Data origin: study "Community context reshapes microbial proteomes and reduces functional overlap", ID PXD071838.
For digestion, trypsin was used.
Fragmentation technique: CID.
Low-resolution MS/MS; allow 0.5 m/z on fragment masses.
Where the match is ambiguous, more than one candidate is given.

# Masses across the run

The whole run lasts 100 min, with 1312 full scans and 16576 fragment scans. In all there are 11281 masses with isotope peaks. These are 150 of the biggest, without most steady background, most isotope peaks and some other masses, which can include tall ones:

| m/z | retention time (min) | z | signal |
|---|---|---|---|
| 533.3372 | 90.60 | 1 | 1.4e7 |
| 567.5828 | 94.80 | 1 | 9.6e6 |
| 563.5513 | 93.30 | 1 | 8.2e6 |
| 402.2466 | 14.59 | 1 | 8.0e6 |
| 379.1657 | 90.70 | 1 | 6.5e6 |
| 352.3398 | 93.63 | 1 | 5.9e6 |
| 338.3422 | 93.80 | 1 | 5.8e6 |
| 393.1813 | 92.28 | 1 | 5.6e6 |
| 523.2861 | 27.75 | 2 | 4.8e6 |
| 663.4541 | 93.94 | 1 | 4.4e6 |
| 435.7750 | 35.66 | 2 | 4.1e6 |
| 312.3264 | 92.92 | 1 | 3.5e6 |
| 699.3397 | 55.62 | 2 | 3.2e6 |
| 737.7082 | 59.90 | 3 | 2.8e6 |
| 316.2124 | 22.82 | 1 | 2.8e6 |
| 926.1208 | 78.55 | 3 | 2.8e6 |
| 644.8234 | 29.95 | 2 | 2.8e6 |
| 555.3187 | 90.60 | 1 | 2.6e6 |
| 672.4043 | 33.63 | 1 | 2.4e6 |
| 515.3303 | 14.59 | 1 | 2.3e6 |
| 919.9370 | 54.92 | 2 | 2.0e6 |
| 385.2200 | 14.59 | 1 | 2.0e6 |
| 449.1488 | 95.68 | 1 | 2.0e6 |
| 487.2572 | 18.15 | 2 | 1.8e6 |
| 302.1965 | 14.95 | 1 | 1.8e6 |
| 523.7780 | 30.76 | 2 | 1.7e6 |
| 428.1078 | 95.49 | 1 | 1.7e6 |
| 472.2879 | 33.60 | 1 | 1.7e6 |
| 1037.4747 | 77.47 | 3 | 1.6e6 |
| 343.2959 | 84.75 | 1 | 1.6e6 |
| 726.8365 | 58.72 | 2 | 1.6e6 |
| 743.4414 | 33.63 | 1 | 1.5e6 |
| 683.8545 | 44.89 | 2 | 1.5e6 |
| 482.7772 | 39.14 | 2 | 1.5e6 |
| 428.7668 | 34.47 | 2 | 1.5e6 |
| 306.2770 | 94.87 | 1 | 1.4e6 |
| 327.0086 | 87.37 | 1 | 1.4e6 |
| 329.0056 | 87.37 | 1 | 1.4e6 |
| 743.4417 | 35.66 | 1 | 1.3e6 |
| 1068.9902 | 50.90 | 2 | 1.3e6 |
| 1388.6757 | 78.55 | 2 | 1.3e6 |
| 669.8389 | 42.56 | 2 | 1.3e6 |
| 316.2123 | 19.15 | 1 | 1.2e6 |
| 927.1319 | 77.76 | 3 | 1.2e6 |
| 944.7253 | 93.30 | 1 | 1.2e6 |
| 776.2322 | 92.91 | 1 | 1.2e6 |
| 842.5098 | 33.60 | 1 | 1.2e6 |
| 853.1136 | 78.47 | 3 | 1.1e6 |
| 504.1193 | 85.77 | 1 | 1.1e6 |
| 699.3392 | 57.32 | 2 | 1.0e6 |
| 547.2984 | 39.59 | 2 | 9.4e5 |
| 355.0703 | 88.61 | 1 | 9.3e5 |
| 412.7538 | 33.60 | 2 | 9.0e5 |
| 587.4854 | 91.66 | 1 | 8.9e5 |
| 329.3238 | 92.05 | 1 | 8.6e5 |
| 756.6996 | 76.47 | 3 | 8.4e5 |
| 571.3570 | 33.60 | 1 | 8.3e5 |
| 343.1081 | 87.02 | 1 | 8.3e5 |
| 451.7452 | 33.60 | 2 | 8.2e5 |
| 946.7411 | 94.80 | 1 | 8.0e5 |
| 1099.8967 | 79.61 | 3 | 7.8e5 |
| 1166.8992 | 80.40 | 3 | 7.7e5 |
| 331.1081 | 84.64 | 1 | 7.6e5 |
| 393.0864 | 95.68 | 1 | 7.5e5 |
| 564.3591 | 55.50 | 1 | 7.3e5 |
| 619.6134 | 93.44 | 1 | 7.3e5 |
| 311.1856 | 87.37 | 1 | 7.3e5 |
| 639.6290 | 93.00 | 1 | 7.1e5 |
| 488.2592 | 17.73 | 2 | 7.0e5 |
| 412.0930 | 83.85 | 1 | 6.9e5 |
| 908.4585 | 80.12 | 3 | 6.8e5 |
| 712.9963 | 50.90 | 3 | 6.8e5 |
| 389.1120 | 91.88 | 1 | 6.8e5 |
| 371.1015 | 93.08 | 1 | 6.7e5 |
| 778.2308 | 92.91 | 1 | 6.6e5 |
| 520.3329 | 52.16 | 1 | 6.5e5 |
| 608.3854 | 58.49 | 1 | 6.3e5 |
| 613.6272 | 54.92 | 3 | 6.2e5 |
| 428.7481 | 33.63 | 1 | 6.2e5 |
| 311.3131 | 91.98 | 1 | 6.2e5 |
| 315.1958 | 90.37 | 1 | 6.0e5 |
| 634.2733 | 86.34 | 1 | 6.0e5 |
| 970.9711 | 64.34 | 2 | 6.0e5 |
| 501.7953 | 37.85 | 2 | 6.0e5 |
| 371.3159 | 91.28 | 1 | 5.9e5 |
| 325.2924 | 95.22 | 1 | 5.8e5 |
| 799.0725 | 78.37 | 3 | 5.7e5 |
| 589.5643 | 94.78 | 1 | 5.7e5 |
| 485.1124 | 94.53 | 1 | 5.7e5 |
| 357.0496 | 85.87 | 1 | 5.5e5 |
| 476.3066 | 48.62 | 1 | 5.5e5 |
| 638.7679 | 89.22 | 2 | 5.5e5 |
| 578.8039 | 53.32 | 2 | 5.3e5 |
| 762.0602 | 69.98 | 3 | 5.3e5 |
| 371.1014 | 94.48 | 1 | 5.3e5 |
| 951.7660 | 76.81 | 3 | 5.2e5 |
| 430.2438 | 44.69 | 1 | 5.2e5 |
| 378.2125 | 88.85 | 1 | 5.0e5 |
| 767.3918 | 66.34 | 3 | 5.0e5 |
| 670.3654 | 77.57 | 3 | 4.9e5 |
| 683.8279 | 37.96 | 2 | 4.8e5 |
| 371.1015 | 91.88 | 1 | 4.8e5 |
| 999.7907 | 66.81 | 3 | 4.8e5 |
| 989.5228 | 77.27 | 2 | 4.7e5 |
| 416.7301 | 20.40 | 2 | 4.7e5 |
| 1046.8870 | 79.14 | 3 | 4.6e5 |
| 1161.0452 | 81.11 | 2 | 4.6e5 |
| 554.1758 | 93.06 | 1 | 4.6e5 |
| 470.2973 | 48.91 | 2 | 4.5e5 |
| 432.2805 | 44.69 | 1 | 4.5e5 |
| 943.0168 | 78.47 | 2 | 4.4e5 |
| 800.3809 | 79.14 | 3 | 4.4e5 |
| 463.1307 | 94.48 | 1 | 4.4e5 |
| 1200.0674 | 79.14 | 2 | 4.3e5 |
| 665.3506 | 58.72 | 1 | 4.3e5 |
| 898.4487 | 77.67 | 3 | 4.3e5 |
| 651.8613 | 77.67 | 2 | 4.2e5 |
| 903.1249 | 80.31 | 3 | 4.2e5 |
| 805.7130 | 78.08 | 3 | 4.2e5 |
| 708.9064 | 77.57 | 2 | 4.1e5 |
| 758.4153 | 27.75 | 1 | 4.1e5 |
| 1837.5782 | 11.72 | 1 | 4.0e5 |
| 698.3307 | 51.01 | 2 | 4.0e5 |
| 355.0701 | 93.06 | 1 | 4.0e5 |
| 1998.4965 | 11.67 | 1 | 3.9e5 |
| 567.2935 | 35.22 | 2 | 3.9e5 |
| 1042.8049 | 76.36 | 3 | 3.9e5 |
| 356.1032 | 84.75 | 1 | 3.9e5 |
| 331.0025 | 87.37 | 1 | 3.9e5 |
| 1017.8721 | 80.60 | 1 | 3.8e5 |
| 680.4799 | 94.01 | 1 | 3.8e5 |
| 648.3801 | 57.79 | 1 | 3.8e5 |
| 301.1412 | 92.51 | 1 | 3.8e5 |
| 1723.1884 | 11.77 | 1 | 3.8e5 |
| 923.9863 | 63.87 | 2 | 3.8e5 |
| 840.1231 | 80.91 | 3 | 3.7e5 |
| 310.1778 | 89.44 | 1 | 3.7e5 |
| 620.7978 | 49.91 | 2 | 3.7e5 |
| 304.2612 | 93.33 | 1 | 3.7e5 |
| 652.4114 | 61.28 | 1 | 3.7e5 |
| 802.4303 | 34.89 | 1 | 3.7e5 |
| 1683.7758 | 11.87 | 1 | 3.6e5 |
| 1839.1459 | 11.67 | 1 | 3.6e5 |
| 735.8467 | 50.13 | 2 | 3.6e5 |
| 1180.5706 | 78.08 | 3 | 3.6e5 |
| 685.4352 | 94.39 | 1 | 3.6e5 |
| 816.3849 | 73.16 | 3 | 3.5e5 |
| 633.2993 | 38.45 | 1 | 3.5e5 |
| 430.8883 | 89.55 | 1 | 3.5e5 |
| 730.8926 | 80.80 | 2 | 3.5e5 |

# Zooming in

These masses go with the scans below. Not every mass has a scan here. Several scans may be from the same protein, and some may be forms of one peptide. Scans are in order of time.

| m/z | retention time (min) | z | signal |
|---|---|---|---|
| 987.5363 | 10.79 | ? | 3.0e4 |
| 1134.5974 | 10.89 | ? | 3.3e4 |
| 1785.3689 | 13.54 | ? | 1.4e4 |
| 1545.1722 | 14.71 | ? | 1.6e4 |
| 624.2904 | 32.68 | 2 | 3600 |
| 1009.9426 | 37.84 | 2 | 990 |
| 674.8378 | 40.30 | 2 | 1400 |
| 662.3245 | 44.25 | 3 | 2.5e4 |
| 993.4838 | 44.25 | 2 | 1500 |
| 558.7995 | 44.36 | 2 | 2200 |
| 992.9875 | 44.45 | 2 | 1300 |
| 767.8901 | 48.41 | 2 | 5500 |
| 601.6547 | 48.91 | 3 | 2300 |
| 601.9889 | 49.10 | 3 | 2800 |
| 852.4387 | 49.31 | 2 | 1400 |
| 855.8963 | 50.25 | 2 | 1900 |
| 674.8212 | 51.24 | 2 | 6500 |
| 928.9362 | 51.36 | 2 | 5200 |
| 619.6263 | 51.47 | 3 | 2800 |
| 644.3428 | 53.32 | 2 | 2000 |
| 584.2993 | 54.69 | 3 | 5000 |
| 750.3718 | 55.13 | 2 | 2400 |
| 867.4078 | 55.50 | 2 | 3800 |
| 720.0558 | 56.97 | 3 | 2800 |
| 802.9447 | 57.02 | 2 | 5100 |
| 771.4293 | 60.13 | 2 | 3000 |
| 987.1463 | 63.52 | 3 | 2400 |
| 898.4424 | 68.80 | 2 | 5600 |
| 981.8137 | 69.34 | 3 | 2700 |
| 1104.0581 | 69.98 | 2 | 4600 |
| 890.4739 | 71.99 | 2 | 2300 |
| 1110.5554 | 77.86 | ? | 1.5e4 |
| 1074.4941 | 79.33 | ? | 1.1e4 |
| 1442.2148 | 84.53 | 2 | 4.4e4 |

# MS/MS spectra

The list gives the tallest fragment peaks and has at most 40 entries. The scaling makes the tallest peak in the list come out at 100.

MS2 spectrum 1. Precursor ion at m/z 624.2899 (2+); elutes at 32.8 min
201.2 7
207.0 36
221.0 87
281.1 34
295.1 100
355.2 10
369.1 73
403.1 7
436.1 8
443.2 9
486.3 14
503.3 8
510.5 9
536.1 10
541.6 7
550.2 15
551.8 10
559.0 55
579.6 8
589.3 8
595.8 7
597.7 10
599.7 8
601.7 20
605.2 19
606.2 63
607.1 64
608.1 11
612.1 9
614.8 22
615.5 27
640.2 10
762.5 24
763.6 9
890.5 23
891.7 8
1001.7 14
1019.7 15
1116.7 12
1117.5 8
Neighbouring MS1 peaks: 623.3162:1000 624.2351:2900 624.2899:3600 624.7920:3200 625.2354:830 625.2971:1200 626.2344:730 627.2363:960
Assignments: y4+ 503.3; y7+ +GSD 762.5; y9+ +GA 890.5; y10+ +E 1019.7; y10++ 510.5; b5+ 486.3; b10+ 1001.7; b11+ +D 1116.7; b11++ 559.0; a2+ 201.2; precursor-H2O++ 615.5; y7+ iso1 763.6; y9+ iso1 891.7; b11+ iso1 1117.5
Hits: {"DIEGAGSDQKDI": 0.99}
Protein: Undecaprenyl-phosphate 4-deoxy-4-formamido-L-arabinose transferase (SAMN02745229_01354, A0A1M5XVW6, Butyrivibrio fibrisolvens)

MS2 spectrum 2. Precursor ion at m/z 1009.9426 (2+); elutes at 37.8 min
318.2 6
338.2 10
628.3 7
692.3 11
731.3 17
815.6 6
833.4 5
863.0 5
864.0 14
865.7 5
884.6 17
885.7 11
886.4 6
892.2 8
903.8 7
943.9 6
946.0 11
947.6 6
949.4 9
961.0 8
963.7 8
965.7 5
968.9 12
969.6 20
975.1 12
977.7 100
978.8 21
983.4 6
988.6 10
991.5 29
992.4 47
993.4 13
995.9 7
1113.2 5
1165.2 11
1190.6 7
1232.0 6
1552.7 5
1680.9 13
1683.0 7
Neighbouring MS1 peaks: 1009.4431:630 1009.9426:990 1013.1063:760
Assignments: -
Hits: unidentified

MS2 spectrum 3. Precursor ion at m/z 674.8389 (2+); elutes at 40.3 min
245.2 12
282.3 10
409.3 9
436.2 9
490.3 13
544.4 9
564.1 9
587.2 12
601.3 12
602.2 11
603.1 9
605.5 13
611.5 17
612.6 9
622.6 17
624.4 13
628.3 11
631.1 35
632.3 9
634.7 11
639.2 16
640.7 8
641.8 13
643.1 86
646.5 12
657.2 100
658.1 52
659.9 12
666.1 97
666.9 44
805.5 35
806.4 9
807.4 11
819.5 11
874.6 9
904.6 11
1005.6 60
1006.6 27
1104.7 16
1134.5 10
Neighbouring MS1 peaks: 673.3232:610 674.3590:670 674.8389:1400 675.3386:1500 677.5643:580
Assignments: y4+ 490.3; y5+ +D 605.5; y7+ +EA 805.5; y8+ +V 904.6; y9+ +T 1005.6; y10+ +V 1104.7; y11++ +P 601.3; b2+ +M(ox)P 245.2; b5+ +VTV 544.4; precursor-H2O++ 666.1; y7+ iso1 806.4; y9+ iso1 1006.6
Hits: {"M(ox)PVTVEADELTK": 0.99}
Protein: Phosphate butyryltransferase (SAMN02745229_02560, A0A1M5ZRP5, Butyrivibrio fibrisolvens)

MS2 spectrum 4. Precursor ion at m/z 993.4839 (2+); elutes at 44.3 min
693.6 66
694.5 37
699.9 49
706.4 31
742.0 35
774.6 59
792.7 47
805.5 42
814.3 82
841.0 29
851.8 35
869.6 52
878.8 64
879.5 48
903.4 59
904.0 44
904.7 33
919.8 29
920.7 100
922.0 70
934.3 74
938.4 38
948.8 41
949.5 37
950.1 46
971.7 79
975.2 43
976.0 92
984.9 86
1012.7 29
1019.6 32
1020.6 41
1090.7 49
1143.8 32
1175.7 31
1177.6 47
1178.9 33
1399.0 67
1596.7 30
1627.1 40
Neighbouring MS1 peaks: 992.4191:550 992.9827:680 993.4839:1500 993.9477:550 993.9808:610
Assignments: y6+ 693.6; y7+ +V 792.7; y8+ +Q 920.7; y9+ +V 1019.6; y10+ +A 1090.7; y11+ +S 1177.6; y15+ 1627.1; y15++ 814.3; y16++ +E 878.8; y6+ iso1 694.5
Hits: {"TQENDGYSAVQVGFVDKK via the M+1 peak": 0.85, "TQEN(deam)DGYSAVQVGFVDKK": 0.10}
Protein: Large ribosomal subunit protein uL3 (rplC, A0A1M5ZRW1, Butyrivibrio fibrisolvens)

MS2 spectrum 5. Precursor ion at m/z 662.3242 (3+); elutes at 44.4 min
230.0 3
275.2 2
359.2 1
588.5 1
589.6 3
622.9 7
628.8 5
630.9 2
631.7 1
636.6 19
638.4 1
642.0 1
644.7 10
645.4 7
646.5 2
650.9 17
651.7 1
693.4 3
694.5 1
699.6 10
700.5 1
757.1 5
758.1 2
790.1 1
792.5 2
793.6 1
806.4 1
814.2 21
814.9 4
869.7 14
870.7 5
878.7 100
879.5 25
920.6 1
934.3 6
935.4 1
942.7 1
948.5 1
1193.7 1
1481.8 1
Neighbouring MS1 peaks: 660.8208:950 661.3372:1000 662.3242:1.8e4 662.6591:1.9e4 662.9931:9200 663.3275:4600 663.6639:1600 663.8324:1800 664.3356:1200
Assignments: y5+ 636.6; y6+ +G 693.4; y11++ 589.6; y13++ +GY 699.6; y14++ +D 757.1; y15++ +N 814.2; y16++ +E 878.7; y17+++ +Q 628.8; b2+ +TQ 230.0; b6+ 645.4; y16-H2O++ 869.7; y17-NH3++ 934.3; b6+ iso1 646.5; y6+ iso1 694.5
Hits: {"TQENDGYSAVQVGFVDKK": 0.99}
Protein: Large ribosomal subunit protein uL3 (rplC, A0A1M5ZRW1, Butyrivibrio fibrisolvens)

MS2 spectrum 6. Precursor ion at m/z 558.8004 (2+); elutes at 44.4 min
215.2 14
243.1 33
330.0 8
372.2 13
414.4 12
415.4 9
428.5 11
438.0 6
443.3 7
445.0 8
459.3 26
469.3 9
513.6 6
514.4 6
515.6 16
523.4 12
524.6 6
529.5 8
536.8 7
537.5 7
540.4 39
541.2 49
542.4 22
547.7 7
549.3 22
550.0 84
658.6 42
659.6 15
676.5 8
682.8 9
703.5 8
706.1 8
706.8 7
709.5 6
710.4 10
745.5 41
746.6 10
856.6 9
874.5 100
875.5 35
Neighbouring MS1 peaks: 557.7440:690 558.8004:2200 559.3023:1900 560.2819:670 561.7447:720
Assignments: y4+ 414.4; y6+ +PF 658.6; y6++ 330.0; y7+ +S 745.5; y8+ +E 874.5; y8++ 438.0; b2+ +LE 243.1; b3+ +E 372.2; b4+ +S 459.3; b6+ +PF 703.5; a2+ 215.2; precursor-H2O++ 550.0; y6+ iso1 659.6; y7+ iso1 746.6; y8+ iso1 875.5
Hits: {"LEESPFPVAK": 0.90}
Protein: CDP-glycerol glycerophosphotransferase (SAMN02745229_03540, A0A1M6DJ28, Butyrivibrio fibrisolvens)

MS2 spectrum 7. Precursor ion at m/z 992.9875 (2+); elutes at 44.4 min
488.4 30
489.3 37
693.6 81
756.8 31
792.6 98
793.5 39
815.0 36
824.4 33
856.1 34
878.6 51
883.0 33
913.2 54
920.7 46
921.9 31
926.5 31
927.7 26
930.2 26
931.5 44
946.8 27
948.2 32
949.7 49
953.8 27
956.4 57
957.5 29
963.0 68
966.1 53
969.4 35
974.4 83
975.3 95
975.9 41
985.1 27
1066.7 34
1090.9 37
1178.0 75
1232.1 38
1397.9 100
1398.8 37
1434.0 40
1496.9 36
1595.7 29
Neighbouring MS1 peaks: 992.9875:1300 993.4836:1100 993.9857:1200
Assignments: y4+ 489.3; y6+ +GF 693.6; y7+ +V 792.6; y8+ +Q 920.7; y10+ +AV 1090.9; y11+ +S 1178.0; y13+ +GY 1397.9; b14+ 1496.9; b15+ +V 1595.7; y16++ or b8-NH3+ 878.6; y7+ iso1 793.5; y8+ iso1 921.9; y13+ iso1 1398.8
Hits: {"TQENDGYSAVQVGFVDKK": 0.99}
Protein: Large ribosomal subunit protein uL3 (rplC, A0A1M5ZRW1, Butyrivibrio fibrisolvens)

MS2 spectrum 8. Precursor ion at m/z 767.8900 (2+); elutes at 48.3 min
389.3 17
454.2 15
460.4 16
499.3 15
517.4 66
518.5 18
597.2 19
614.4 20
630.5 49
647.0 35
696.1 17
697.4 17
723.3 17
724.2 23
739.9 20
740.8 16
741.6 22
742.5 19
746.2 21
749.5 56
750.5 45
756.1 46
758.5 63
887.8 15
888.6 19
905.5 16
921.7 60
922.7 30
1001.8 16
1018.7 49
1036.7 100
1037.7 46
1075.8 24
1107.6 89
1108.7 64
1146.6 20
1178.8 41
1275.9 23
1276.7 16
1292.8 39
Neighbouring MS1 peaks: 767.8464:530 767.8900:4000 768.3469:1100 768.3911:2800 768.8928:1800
Assignments: y3+ +EIK 389.3; y4+ +A 460.4; y5+ +G 517.4; y6+ +L 630.5; y7+ +Q 758.5; y8+ +Y 921.7; y9+ +D 1036.7; y10+ +A 1107.6; y11+ +A 1178.8; y12+ +N 1292.8; y12++ 647.0; b5+ 499.3; b6+ +D 614.4; b8+ +YQ 905.5; b9+ +L 1018.7; b10+ +G 1075.8; b11+ +A 1146.6; y7-NH3+ 741.6; b8-NH3+ 888.6; y5+ iso1 518.5; y8+ iso1 922.7; y9+ iso1 1037.7; y10+ iso1 1108.7
Hits: {"LENAADYQLGAEIK": 0.99}
Protein: Large ribosomal subunit protein uL3 (rplC, A0A1M5ZRW1, Butyrivibrio fibrisolvens)

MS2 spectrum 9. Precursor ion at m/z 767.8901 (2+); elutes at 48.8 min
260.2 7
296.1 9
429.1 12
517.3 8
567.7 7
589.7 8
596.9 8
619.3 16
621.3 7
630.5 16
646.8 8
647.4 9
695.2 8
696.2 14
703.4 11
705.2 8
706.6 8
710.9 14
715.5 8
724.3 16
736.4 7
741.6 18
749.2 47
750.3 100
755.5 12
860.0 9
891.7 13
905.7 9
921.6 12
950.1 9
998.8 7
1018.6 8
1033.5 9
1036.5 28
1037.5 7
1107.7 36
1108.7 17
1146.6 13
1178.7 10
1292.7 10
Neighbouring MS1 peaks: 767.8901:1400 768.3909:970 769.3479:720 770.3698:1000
Same precursor as scan 8 and at about the same time. The peaks in common include scan 8's y5+, y6+, y8+, y9+, y10+, y11+, y12+ and y12++.
Assignments: y2+ +IK 260.2; y5+ +GAE 517.3; y6+ +L 630.5; y8+ +YQ 921.6; y9+ +D 1036.5; y10+ +A 1107.7; y11+ +A 1178.7; y12+ +N 1292.7; y12++ 646.8; b8+ 905.7; b11+ +LGA 1146.6; y7-NH3+ 741.6; y9+ iso1 1037.5; y10+ iso1 1108.7
Hits: {"LENAADYQLGAEIK": 0.99}
Protein: Large ribosomal subunit protein uL3 (rplC, A0A1M5ZRW1, Butyrivibrio fibrisolvens)

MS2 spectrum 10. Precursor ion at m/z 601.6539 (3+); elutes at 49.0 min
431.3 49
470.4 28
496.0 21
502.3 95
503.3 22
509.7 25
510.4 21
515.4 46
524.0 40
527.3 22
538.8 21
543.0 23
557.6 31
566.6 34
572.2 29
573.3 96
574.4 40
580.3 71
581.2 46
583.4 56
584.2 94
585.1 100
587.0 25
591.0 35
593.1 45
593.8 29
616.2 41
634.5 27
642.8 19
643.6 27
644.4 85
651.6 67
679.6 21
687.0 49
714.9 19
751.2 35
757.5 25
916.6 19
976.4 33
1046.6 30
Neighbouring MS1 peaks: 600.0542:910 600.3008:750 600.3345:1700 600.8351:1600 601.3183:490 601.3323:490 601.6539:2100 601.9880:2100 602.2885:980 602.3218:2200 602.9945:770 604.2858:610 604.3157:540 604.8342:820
Assignments: y3+ +QQR 431.3; y4+ +A 502.3; y5+ +A 573.3; y6+ +A 644.4; y7+ +I 757.5; b9+ 1046.6; b9++ 524.0; b10++ +I 580.3; b11++ +A 616.2; b12++ +A 651.6; b13++ +A 687.0; b14++ +Q 751.2; b12-NH3++ or b12-H2O++ 642.8; y4+ iso1 503.3; y5+ iso1 574.4
Hits: {"NKDNANLYLIAAAQQR": 0.90}
Protein: Septum site-determining protein MinD (SAMN02745229_01684, A0A1M5YT35, Butyrivibrio fibrisolvens)

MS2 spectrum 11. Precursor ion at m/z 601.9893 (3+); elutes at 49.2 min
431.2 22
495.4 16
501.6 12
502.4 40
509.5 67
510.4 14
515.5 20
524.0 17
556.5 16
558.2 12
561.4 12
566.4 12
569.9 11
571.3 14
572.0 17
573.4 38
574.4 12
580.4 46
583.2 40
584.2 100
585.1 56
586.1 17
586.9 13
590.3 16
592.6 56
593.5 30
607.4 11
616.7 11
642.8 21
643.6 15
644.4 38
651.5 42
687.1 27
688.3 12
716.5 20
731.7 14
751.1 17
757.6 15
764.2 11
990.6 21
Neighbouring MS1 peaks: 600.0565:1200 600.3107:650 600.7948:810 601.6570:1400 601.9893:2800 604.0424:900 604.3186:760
Assignments: y3+ +QQR 431.2; y4+ +A 502.4; y5+ +A 573.4; y6+ +A 644.4; y7+ +I 757.6; b9++ 524.0; b10++ +I 580.4; b12++ +AA 651.5; b13++ +A 687.1; b14++ +Q 751.1; y5+ iso1 574.4
Hits: {"NKDNANLYLIAAAQQR via the M+1 peak": 0.90}
Protein: Septum site-determining protein MinD (SAMN02745229_01684, A0A1M5YT35, Butyrivibrio fibrisolvens)

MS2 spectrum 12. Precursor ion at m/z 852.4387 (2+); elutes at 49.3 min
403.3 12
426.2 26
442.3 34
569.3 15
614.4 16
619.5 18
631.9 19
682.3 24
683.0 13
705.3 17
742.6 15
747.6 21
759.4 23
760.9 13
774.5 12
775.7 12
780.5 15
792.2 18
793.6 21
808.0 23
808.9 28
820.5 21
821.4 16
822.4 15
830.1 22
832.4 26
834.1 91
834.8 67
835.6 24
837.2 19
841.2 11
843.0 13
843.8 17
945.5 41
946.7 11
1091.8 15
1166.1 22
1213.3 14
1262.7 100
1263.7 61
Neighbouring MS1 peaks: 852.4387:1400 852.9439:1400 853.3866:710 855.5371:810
Assignments: y3+ +NNR 403.3; y7+ 832.4; y8+ +I 945.5; y11+ +PGY 1262.7; y11++ 631.9; y12++ +T 682.3; b5+ 442.3; b8+ +PGY 759.4; y5-NH3+ 614.4; precursor-H2O++ 843.8; y8+ iso1 946.7; y11+ iso1 1263.7
Hits: {"ALGVTPGYISNVENNR": 0.90}
Protein: DNA-binding transcriptional regulator, XRE-family HTH domain (SAMN02745229_02004, A0A1M5Z759, Butyrivibrio fibrisolvens)

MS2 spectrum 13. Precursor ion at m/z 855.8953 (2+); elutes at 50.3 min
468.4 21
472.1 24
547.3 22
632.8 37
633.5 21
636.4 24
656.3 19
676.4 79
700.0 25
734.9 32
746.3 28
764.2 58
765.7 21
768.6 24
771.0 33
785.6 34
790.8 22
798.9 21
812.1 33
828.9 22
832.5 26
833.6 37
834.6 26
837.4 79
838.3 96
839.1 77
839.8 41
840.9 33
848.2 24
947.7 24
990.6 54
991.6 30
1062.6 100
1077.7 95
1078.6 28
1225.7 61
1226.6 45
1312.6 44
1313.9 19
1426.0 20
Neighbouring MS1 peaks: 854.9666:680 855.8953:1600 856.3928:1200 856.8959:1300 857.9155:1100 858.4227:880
Assignments: y4+ 547.3; y5+ +E 676.4; y7+ +GV 832.5; y8+ +D 947.7; y9+ +D 1062.6; y10+ +Y 1225.7; y11+ +S 1312.6; y12+ +L 1426.0; y13++ +T 764.2; b5-H2O+ 468.4; b7-H2O+ 746.3; y10+ iso1 1226.6
Hits: {"ALTLSYDDGVEQDER": 0.99}
Protein: Polysaccharide deacetylase (SAMN02745229_01150, A0A1M5WSC2, Butyrivibrio fibrisolvens)

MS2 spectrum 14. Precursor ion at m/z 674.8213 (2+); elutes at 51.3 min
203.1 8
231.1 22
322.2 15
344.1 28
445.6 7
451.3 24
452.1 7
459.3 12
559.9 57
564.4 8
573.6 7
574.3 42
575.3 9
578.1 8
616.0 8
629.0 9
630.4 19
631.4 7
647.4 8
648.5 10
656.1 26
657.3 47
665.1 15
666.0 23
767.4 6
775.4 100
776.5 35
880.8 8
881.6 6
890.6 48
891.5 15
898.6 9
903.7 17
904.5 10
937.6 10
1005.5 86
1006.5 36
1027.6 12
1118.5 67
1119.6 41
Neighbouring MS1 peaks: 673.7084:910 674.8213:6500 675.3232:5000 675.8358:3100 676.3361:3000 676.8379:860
Assignments: y2+ +FR 322.2; y3+ +E 451.3; y4+ +L 564.4; y6+ +PN 775.4; y7+ +D 890.6; y8+ +D 1005.5; y9+ +I 1118.5; y9++ 559.9; b2+ +TE 231.1; b3+ +I 344.1; b4+ +D 459.3; b5+ +D 574.3; b8+ +PNL 898.6; b9+ +E 1027.6; b7-H2O+ 767.4; a2+ 203.1; precursor-H2O++ 666.0; y3+ iso1 452.1; b5+ iso1 575.3; y6+ iso1 776.5; y7+ iso1 891.5; y8+ iso1 1006.5; y9+ iso1 1119.6
Hits: {"TEIDDPNLEFR": 0.50, "TELDDPNLEFR": 0.50}
Protein: Membrane associated serine protease, rhomboid family (SAMN02745229_01674, A0A1M5YSX2, Butyrivibrio fibrisolvens)

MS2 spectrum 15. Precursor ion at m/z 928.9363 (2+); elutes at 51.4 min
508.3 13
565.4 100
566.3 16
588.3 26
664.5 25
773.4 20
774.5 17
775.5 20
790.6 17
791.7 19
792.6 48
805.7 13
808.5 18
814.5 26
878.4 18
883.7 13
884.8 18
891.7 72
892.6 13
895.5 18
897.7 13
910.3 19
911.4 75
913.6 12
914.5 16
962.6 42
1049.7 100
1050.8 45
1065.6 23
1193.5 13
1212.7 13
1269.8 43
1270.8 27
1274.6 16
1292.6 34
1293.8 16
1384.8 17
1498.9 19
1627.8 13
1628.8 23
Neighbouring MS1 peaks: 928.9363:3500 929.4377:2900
Compared with scan 5, this peptide measures about 128.09 Da lighter. Shifted by that mass, divided by the ion's charge: that scan's y5+ to 508.3 (y4+ here), y6+ to 565.4 (y5+ here), y16++ to 814.5 (y15++ here).
Assignments: y4+ 508.3; y5+ +G 565.4; y6+ +V 664.5; y7+ +Q 792.6; y8+ +V 891.7; y9+ +A 962.6; y10+ +S 1049.7; y11+ +Y 1212.7; y12+ +G 1269.8; y13+ +D 1384.8; y14+ +N 1498.9; y15+ +E 1627.8; y15++ 814.5; b5+ 588.3; b7+ +GY 808.5; b8+ +S 895.5; b10+ +AV 1065.6; b11+ +Q 1193.5; b12+ +V 1292.6; y7-NH3+ 775.5; y15-H2O++ 805.7; b12-H2O+ 1274.6; b8-NH3+ or y16++ 878.4; y5+ iso1 566.3; y8+ iso1 892.6; y10+ iso1 1050.8; y12+ iso1 1270.8; b12+ iso1 1293.8
Hits: {"TQENDGYSAVQVGFVDK": 0.99}
Protein: Large ribosomal subunit protein uL3 (rplC, A0A1M5ZRW1, Butyrivibrio fibrisolvens)

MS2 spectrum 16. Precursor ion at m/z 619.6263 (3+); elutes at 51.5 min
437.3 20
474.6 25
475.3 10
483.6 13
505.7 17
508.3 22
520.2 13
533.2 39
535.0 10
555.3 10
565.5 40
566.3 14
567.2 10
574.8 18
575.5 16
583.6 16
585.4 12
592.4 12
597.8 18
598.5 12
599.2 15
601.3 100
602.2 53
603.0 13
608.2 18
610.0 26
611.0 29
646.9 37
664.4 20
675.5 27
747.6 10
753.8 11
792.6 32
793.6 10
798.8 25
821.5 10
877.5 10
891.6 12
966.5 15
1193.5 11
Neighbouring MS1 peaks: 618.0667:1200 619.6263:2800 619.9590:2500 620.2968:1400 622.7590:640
The same neutral mass as scan 15, at another charge and at about the same time. Shared peaks include that scan's b11+, y4+, y5+, y6+, y7+ and y8+.
Assignments: y4+ 508.3; y5+ +G 565.5; y6+ +V 664.4; y7+ +Q 792.6; y8+ +V 891.6; b9+ 966.5; b10++ +V 533.2; b11+ +Q 1193.5; b12++ +V 646.9; b13++ +G 675.5; y8-H2O++ 437.3; y5+ iso1 566.3; y7+ iso1 793.6
Hits: {"TQENDGYSAVQVGFVDK": 0.90}
Protein: Large ribosomal subunit protein uL3 (rplC, A0A1M5ZRW1, Butyrivibrio fibrisolvens)

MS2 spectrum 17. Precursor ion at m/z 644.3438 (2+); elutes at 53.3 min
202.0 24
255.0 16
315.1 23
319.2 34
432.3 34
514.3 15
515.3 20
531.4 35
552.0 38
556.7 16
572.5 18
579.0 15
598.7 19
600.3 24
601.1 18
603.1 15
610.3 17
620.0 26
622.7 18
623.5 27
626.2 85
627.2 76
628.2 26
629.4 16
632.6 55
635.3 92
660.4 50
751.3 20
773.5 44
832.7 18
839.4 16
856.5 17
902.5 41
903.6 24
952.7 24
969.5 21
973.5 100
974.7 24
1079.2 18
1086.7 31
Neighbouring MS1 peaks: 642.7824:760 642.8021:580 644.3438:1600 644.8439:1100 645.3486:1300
Assignments: y3+ +DGK 319.2; y4+ +I 432.3; y5+ +V 531.4; y6+ +E 660.4; y7+ +L 773.5; y8+ +E 902.5; y9+ +A 973.5; y10+ +I 1086.7; b2+ +SN 202.0; b3+ +I 315.1; b5+ +AE 515.3; b8+ +LEV 856.5; b9+ +I 969.5; y5-NH3+ 514.3; b6-H2O+ 610.3; b8-NH3+ 839.4; b9-NH3+ 952.7; precursor-H2O++ 635.3; y8+ iso1 903.6
Hits: {"SNIAELEVIDGK": 0.99}
Protein: Beta-galactosidase (SAMN02745229_03263, A0A1M6C3T4, Butyrivibrio fibrisolvens)

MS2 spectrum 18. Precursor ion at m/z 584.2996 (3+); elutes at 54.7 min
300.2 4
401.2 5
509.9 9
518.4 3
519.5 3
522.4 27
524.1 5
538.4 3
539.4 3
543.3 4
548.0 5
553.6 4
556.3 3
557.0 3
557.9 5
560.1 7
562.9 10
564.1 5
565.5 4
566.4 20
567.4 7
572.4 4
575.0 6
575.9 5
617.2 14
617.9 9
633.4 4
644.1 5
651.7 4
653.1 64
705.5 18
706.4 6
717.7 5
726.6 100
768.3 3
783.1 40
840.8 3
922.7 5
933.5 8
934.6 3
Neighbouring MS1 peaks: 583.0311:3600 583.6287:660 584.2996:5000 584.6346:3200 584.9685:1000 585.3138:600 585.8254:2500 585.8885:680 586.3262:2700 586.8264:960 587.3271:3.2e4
Assignments: y5+ 519.5; y7+ +DA 705.5; y11++ 560.1; y13++ +AD 653.1; y14++ +F 726.6; y15++ +I 783.1; b3+ +ADI 300.2; b5+ +FA 518.4; b6+ +D 633.4; b9+ +GDK 933.5; y15+++ or y10-H2O++ 522.4; y12++ or b12++ 617.2; y7+ iso1 706.4; b9+ iso1 934.6
Hits: {"ADIFADGDKIDATAISK": 0.99}
Protein: Large ribosomal subunit protein uL3 (rplC, A0A1M5ZRW1, Butyrivibrio fibrisolvens)

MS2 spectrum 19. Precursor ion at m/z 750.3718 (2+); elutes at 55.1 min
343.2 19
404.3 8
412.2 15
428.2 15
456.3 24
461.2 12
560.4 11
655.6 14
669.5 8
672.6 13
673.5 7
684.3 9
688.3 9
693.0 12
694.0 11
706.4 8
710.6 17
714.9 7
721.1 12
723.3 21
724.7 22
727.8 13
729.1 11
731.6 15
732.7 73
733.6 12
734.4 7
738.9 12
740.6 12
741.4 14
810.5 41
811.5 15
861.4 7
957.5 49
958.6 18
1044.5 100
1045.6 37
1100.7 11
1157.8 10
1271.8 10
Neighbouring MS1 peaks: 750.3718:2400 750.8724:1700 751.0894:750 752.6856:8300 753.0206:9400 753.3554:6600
Assignments: y4+ 461.2; y5+ +V 560.4; y6+ +Y 723.3; y7+ +S 810.5; y8+ +F 957.5; y9+ +S 1044.5; y10+ +I 1157.8; y11+ +N 1271.8; b3+ +IDN 343.2; b4+ +I 456.3; y6-NH3+ 706.4; a4+ 428.2; precursor-H2O++ 741.4; y7+ iso1 811.5; y8+ iso1 958.6; y9+ iso1 1045.6
Hits: {"IDNISFSYVEGQK": 0.99}
Protein: ATP-binding cassette, subfamily B (SAMN02745229_04035, A0A1M6G6A0, Butyrivibrio fibrisolvens)

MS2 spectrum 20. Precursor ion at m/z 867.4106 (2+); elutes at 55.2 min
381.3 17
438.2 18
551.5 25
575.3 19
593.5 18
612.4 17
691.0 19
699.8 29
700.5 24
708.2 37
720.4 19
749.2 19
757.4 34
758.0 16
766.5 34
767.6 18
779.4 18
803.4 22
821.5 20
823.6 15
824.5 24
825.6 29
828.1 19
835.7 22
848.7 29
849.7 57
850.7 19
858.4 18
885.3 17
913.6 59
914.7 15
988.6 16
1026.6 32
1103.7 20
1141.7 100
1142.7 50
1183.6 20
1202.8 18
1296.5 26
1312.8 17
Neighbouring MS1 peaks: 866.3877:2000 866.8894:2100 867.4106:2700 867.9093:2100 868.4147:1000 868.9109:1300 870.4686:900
Assignments: y3+ +YQK 438.2; y4+ +L 551.5; y6+ +SQ 766.5; y7+ +M(ox) 913.6; y8+ +I 1026.6; y9+ +D 1141.7; y13++ 757.4; b6+ 593.5; b7+ +D 708.2; b8+ +I 821.5; b11+ +M(ox)SQ 1183.6; y12-H2O++ 691.0; b6-H2O+ 575.3; b8-H2O+ 803.4; precursor-H2O++ 858.4; y6+ iso1 767.6; y7+ iso1 914.7; y9+ iso1 1142.7
Hits: {"GYDSGIDIM(ox)SQLYQK": 0.90}
Protein: Transposase, YhgA-like (SAMN02745229_01718, A0A1M5YUG2, Butyrivibrio fibrisolvens)

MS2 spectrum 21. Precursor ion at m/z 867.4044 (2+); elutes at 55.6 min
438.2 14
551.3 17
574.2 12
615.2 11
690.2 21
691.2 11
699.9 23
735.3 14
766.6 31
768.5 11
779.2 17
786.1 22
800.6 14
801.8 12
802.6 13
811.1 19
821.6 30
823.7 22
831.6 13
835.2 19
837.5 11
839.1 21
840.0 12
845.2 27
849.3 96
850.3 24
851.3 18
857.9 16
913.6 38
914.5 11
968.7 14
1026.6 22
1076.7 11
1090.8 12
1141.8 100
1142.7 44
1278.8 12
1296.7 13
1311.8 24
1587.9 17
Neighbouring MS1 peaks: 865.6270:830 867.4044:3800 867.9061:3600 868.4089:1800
The same precursor as scan 20 and at about the same time. Shared peaks include scan 20's b8+, y3+, y4+, y6+, y7+, y8+ and y9+.
Assignments: y3+ +YQK 438.2; y4+ +L 551.3; y6+ +SQ 766.6; y7+ +M(ox) 913.6; y8+ +I 1026.6; y9+ +D 1141.8; y11+ +GI 1311.8; y14++ +YDS 839.1; b8+ 821.6; b9+ +M(ox) 968.7; b12+ +SQL 1296.7; b14+ +YQ 1587.9; b12-H2O+ 1278.8; y7+ iso1 914.5; y9+ iso1 1142.7
Hits: {"GYDSGIDIM(ox)SQLYQK": 0.99}
Protein: Transposase, YhgA-like (SAMN02745229_01718, A0A1M5YUG2, Butyrivibrio fibrisolvens)

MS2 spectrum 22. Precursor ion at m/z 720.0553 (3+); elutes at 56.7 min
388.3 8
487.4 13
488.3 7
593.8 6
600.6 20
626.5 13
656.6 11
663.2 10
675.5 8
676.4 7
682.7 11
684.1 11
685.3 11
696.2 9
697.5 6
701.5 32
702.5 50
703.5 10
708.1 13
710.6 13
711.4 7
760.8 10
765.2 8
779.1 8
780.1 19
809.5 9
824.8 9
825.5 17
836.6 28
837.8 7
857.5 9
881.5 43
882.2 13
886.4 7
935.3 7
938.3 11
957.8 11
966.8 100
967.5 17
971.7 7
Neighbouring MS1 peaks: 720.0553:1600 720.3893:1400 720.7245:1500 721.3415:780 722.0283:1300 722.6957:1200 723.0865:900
Assignments: y3+ +VNR 388.3; y4+ +V 487.4; y5+ +L 600.6; y13++ 760.8; y15++ +LE 881.5; y16++ +L 938.3; y17++ +G 966.8; b7+ 710.6; b14++ 780.1; b15++ +L 836.6; b16++ +V 886.4; y17-H2O++ 957.8; y18+++ or a7+ 682.7
Hits: {"IIGLLEANEM(ox)KDSQLVVNR": 0.99}
Protein: Septum site-determining protein MinD (SAMN02745229_01684, A0A1M5YT35, Butyrivibrio fibrisolvens)

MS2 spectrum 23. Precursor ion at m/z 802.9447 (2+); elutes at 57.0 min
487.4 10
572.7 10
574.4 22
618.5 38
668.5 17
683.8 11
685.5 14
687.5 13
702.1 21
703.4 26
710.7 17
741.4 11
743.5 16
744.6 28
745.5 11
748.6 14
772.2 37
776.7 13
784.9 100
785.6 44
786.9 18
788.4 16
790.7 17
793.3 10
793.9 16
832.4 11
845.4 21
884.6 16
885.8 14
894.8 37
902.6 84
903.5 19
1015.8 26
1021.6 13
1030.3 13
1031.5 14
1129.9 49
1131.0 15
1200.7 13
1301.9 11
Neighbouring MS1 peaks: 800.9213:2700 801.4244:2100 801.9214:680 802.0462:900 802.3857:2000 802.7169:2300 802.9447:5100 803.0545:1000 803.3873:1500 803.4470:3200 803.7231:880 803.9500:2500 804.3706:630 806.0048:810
Assignments: y4+ 487.4; y5+ +S 574.4; y6+ +L 687.5; y7+ +G 744.6; y8+ +T 845.4; y9+ +G 902.6; y10+ +L 1015.8; y11+ +N 1129.9; y12+ +A 1200.7; y13+ +T 1301.9; y14++ +T 702.1; b7+ 703.4; b11+ 1031.5; y9-H2O+ 884.6; b7-H2O+ 685.5; b8-NH3+ or y15-H2O++ 743.5; precursor-H2O++ 793.9; y7+ iso1 745.5; y9+ iso1 903.5; y11+ iso1 1131.0
Hits: {"TTTTANLGTGLSLLNK": 0.99}
Protein: Septum site-determining protein MinD (SAMN02745229_01684, A0A1M5YT35, Butyrivibrio fibrisolvens)

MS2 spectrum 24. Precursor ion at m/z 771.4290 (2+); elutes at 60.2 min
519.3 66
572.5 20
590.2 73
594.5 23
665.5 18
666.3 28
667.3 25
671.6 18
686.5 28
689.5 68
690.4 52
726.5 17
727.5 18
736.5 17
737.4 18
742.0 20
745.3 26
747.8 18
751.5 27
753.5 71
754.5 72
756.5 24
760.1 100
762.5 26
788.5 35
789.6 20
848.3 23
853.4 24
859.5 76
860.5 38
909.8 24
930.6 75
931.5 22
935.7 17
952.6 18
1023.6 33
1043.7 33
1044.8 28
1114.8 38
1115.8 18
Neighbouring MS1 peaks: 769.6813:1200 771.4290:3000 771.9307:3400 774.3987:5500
Assignments: y4+ 519.3; y5+ +A 590.2; y6+ +V 689.5; y7+ +V 788.5; y8+ +A 859.5; y9+ +A 930.6; y10+ +L 1043.7; y11+ +A 1114.8; b8+ 754.5; b10+ +VV 952.6; b11+ +A 1023.6; b6-H2O+ 594.5; b7-H2O+ 665.5; b8-H2O+ 736.5; b8-NH3+ 737.4; b10-NH3+ 935.7; precursor-H2O++ 762.5; y7+ iso1 789.6; y8+ iso1 860.5; y9+ iso1 931.5; y11+ iso1 1115.8
Hits: {"LNSIALAAVVAEDQK": 0.99}
Protein: Phosphate butyryltransferase (SAMN02745229_02560, A0A1M5ZRP5, Butyrivibrio fibrisolvens)

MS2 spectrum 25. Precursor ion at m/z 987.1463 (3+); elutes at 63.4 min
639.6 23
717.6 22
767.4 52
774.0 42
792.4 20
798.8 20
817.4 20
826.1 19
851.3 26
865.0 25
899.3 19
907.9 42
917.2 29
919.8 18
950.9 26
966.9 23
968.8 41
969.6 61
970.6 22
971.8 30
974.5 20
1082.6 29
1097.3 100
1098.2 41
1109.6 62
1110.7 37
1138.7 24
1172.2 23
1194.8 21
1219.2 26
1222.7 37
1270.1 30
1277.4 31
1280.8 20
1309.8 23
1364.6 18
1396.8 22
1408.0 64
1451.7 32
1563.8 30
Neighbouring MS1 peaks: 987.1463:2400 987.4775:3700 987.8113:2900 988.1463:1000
Assignments: y6+ 767.4; y9+ +DNI 1109.6; y10+ +I 1222.7; y11+ +S 1309.8; y12+ +S 1396.8; y22++ 1194.8; y24++ +TA 1280.8; b17+ 1563.8; b18++ +S 826.1; b23++ 1097.3; b20-H2O++ 917.2; b21-H2O++ 974.5; y9+ iso1 1110.7
Hits: {"LSGAATAINM(ox)GSDSASISSIDNIQDTYIK": 0.90}
Protein: Uncharacterized protein (SAMN02745229_00605, A0A1M5TS25, Butyrivibrio fibrisolvens)

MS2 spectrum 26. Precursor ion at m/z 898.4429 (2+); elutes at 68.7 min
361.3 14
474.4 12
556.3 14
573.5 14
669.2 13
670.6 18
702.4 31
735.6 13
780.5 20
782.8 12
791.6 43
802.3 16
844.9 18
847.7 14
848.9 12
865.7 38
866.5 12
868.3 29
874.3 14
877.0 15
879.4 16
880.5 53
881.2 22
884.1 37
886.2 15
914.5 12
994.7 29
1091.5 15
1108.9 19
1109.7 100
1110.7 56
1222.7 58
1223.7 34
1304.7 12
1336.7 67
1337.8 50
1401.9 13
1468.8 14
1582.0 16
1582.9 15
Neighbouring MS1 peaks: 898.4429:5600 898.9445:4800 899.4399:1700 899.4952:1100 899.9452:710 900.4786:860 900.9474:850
Assignments: y3+ +DVK 361.3; y4+ +I 474.4; y5+ +V 573.5; y6+ +E 702.4; y7+ +Y 865.7; y8+ +E 994.7; y9+ +D 1109.7; y10+ +L 1222.7; y11+ +N 1336.7; y11++ 669.2; y13+ +NM 1582.0; y13++ 791.6; b7+ 802.3; b5-H2O+ 556.3; b6-NH3+ 670.6; b8-NH3+ 914.5; b11-H2O+ 1304.7; y7+ iso1 866.5; y9+ iso1 1110.7; y11+ iso1 1337.8; y13+ iso1 1582.9
Hits: {"TLNMNLDEYEVIDVK": 0.99}
Protein: Phosphate butyryltransferase (SAMN02745229_02560, A0A1M5ZRP5, Butyrivibrio fibrisolvens)

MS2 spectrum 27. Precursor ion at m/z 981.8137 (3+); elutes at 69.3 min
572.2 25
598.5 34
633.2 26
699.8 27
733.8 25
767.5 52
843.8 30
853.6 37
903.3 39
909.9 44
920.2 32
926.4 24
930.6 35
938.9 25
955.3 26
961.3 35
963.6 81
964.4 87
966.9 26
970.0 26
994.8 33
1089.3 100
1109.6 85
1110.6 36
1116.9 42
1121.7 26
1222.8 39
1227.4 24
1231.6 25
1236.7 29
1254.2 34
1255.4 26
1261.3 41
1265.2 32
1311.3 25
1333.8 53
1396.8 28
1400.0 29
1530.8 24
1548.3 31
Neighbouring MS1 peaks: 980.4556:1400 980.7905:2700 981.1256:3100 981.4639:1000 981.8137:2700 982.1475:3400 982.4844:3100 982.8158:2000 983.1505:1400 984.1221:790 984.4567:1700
Relative to scan 25, this peptide measures about 16.00 Da lighter. The peaks in common include scan 25's y6+, y9+, y10+ and y12+. Moved by the same mass, divided by the ion's charge: that scan's b23++ to 1089.3.
Assignments: y6+ 767.5; y8+ +NI 994.8; y9+ +D 1109.6; y10+ +I 1222.8; y12+ +SS 1396.8; b10+ 930.6; b23++ 1089.3; b26++ +QDT 1261.3; y18-H2O++ 970.0; b17-NH3+ 1530.8; b27-H2O++ 1333.8; y9+ iso1 1110.6
Hits: {"LSGAATAINMGSDSASISSIDNIQDTYIK": 0.90}
Protein: Uncharacterized protein (SAMN02745229_00605, A0A1M5TS25, Butyrivibrio fibrisolvens)

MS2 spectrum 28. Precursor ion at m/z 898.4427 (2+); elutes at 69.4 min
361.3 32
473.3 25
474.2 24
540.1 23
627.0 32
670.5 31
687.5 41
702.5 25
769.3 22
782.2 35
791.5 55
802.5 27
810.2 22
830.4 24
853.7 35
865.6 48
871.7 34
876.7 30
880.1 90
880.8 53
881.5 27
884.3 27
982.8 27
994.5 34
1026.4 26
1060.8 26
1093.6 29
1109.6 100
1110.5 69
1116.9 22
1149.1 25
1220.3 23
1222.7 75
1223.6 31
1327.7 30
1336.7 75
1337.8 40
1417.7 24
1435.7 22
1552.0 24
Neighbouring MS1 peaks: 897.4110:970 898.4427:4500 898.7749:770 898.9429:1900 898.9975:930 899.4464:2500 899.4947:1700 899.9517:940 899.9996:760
Same precursor as scan 26. Recurring here: scan 26's y3+, y6+, y7+, y8+, y9+, y10+, y11+ and y13++.
Assignments: y3+ +DVK 361.3; y6+ +EVI 702.5; y7+ +Y 865.6; y8+ +E 994.5; y9+ +D 1109.6; y10+ +L 1222.7; y11+ +N 1336.7; y13++ +NM 791.5; b6+ 687.5; b7+ +D 802.5; b12+ 1435.7; b6-NH3+ 670.5; b12-H2O+ 1417.7; y9+ iso1 1110.5; y11+ iso1 1337.8
Hits: {"TLNMNLDEYEVIDVK": 0.99}
Protein: Phosphate butyryltransferase (SAMN02745229_02560, A0A1M5ZRP5, Butyrivibrio fibrisolvens)

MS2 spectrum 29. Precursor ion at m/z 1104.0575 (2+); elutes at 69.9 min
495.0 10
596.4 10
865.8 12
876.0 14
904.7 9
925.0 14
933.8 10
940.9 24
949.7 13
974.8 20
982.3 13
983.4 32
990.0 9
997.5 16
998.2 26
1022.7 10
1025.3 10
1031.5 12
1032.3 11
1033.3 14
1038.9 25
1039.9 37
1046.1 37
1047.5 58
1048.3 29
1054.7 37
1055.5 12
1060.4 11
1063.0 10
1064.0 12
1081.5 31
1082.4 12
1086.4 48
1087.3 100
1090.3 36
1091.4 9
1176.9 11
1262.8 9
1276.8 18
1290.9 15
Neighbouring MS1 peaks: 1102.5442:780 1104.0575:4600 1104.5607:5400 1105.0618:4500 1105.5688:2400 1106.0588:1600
Assignments: -
Hits: unassigned

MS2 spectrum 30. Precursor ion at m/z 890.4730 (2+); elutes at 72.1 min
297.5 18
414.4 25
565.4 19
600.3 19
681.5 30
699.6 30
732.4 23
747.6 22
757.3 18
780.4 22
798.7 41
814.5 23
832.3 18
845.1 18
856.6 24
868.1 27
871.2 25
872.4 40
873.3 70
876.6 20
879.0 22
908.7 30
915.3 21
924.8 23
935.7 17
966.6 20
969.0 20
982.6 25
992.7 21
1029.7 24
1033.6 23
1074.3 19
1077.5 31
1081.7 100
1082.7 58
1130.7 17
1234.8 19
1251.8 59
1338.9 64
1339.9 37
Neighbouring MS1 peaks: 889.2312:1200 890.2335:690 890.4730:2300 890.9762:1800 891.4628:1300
Assignments: y6+ 780.4; y8+ +SV 966.6; y9+ +D 1081.7; y11+ +GI 1251.8; y12+ +S 1338.9; y15++ +TGV 798.7; b8+ 699.6; b9+ +D 814.5; y11-NH3+ 1234.8; b8-H2O+ 681.5; b11-H2O+ 982.6; a5+ 414.4; y9+ iso1 1082.7; y12+ iso1 1339.9
Hits: {"AITGVSGIDSVEDLYLK": 0.90}
Protein: Uncharacterized protein (SAMN02745229_00605, A0A1M5TS25, Butyrivibrio fibrisolvens)

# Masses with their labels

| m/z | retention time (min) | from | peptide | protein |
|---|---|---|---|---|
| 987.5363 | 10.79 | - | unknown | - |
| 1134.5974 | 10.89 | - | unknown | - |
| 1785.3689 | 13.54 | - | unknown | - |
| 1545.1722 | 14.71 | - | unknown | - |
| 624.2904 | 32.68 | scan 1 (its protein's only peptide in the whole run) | DIEGAGSDQKDI | Undecaprenyl-phosphate 4-deoxy-4-formamido-L-arabinose transferase (A0A1M5XVW6) (rests on one peptide) |
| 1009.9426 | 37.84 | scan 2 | unknown | - |
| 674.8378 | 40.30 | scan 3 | M(ox)PVTVEADELTK | Phosphate butyryltransferase (A0A1M5ZRP5) |
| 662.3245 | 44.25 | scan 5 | TQENDGYSAVQVGFVDKK | rplC |
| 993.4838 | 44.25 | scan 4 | TQENDGYSAVQVGFVDKK via the M+1 peak | rplC |
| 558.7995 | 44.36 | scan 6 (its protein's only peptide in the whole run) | LEESPFPVAK | CDP-glycerol glycerophosphotransferase (A0A1M6DJ28) (rests on one peptide) |
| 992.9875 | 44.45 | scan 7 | TQENDGYSAVQVGFVDKK | rplC |
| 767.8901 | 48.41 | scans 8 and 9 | LENAADYQLGAEIK | rplC |
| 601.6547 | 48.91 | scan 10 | NKDNANLYLIAAAQQR | Septum site-determining protein MinD (A0A1M5YT35) |
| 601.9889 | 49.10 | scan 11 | NKDNANLYLIAAAQQR via the M+1 peak | Septum site-determining protein MinD (A0A1M5YT35) |
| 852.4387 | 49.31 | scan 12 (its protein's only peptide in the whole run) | ALGVTPGYISNVENNR | DNA-binding transcriptional regulator, XRE-family HTH domain (A0A1M5Z759) (rests on one peptide) |
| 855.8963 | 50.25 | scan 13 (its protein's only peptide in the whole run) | ALTLSYDDGVEQDER | Polysaccharide deacetylase (A0A1M5WSC2) (rests on one peptide) |
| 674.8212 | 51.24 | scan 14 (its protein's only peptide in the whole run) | TEIDDPNLEFR (I or L uncertain) | Membrane associated serine protease, rhomboid family (A0A1M5YSX2) (rests on one peptide) |
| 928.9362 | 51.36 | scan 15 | TQENDGYSAVQVGFVDK | rplC |
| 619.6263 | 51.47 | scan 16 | TQENDGYSAVQVGFVDK | rplC |
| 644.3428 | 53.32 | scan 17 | SNIAELEVIDGK | Beta-galactosidase (A0A1M6C3T4) |
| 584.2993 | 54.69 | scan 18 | ADIFADGDKIDATAISK | rplC |
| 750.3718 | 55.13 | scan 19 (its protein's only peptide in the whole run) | IDNISFSYVEGQK | ATP-binding cassette, subfamily B (A0A1M6G6A0) (rests on one peptide) |
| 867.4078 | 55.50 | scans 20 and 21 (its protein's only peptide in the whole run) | GYDSGIDIM(ox)SQLYQK | Transposase, YhgA-like (A0A1M5YUG2) (rests on one peptide) |
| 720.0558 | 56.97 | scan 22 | IIGLLEANEM(ox)KDSQLVVNR | Septum site-determining protein MinD (A0A1M5YT35) |
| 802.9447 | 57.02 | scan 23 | TTTTANLGTGLSLLNK | Septum site-determining protein MinD (A0A1M5YT35) |
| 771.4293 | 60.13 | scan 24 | LNSIALAAVVAEDQK | Phosphate butyryltransferase (A0A1M5ZRP5) |
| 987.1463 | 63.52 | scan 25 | LSGAATAINM(ox)GSDSASISSIDNIQDTYIK | Uncharacterized protein (A0A1M5TS25) |
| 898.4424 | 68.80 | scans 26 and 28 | TLNMNLDEYEVIDVK | Phosphate butyryltransferase (A0A1M5ZRP5) |
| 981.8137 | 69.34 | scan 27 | LSGAATAINMGSDSASISSIDNIQDTYIK | Uncharacterized protein (A0A1M5TS25) |
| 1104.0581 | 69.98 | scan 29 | unknown | - |
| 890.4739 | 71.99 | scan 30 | AITGVSGIDSVEDLYLK | Uncharacterized protein (A0A1M5TS25) |
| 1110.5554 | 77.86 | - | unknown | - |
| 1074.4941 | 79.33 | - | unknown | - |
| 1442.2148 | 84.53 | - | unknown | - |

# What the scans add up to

- Scans 3, 24, 26 and 28: 3 peptides of Phosphate butyryltransferase (SAMN02745229_02560, A0A1M5ZRP5, Butyrivibrio fibrisolvens). These scans cover residues 60-74, 187-198 and 290-304 of its 308 residues.
- Scans 4, 5, 7, 8, 9, 15, 16 and 18: 4 peptides of Large ribosomal subunit protein uL3 (rplC, A0A1M5ZRW1, Butyrivibrio fibrisolvens). These scans cover residues 40-57 and 96-126 of its 222 residues.
- Scans 10, 11, 22 and 23: 3 peptides of Septum site-determining protein MinD (SAMN02745229_01684, A0A1M5YT35, Butyrivibrio fibrisolvens). These scans cover residues 17-32, 77-92 and 155-173 of its 260 residues.
- Scans 25, 27 and 30: 2 peptides of Uncharacterized protein (SAMN02745229_00605, A0A1M5TS25, Butyrivibrio fibrisolvens). These scans cover residues 2-18 and 40-68 of its 253 residues.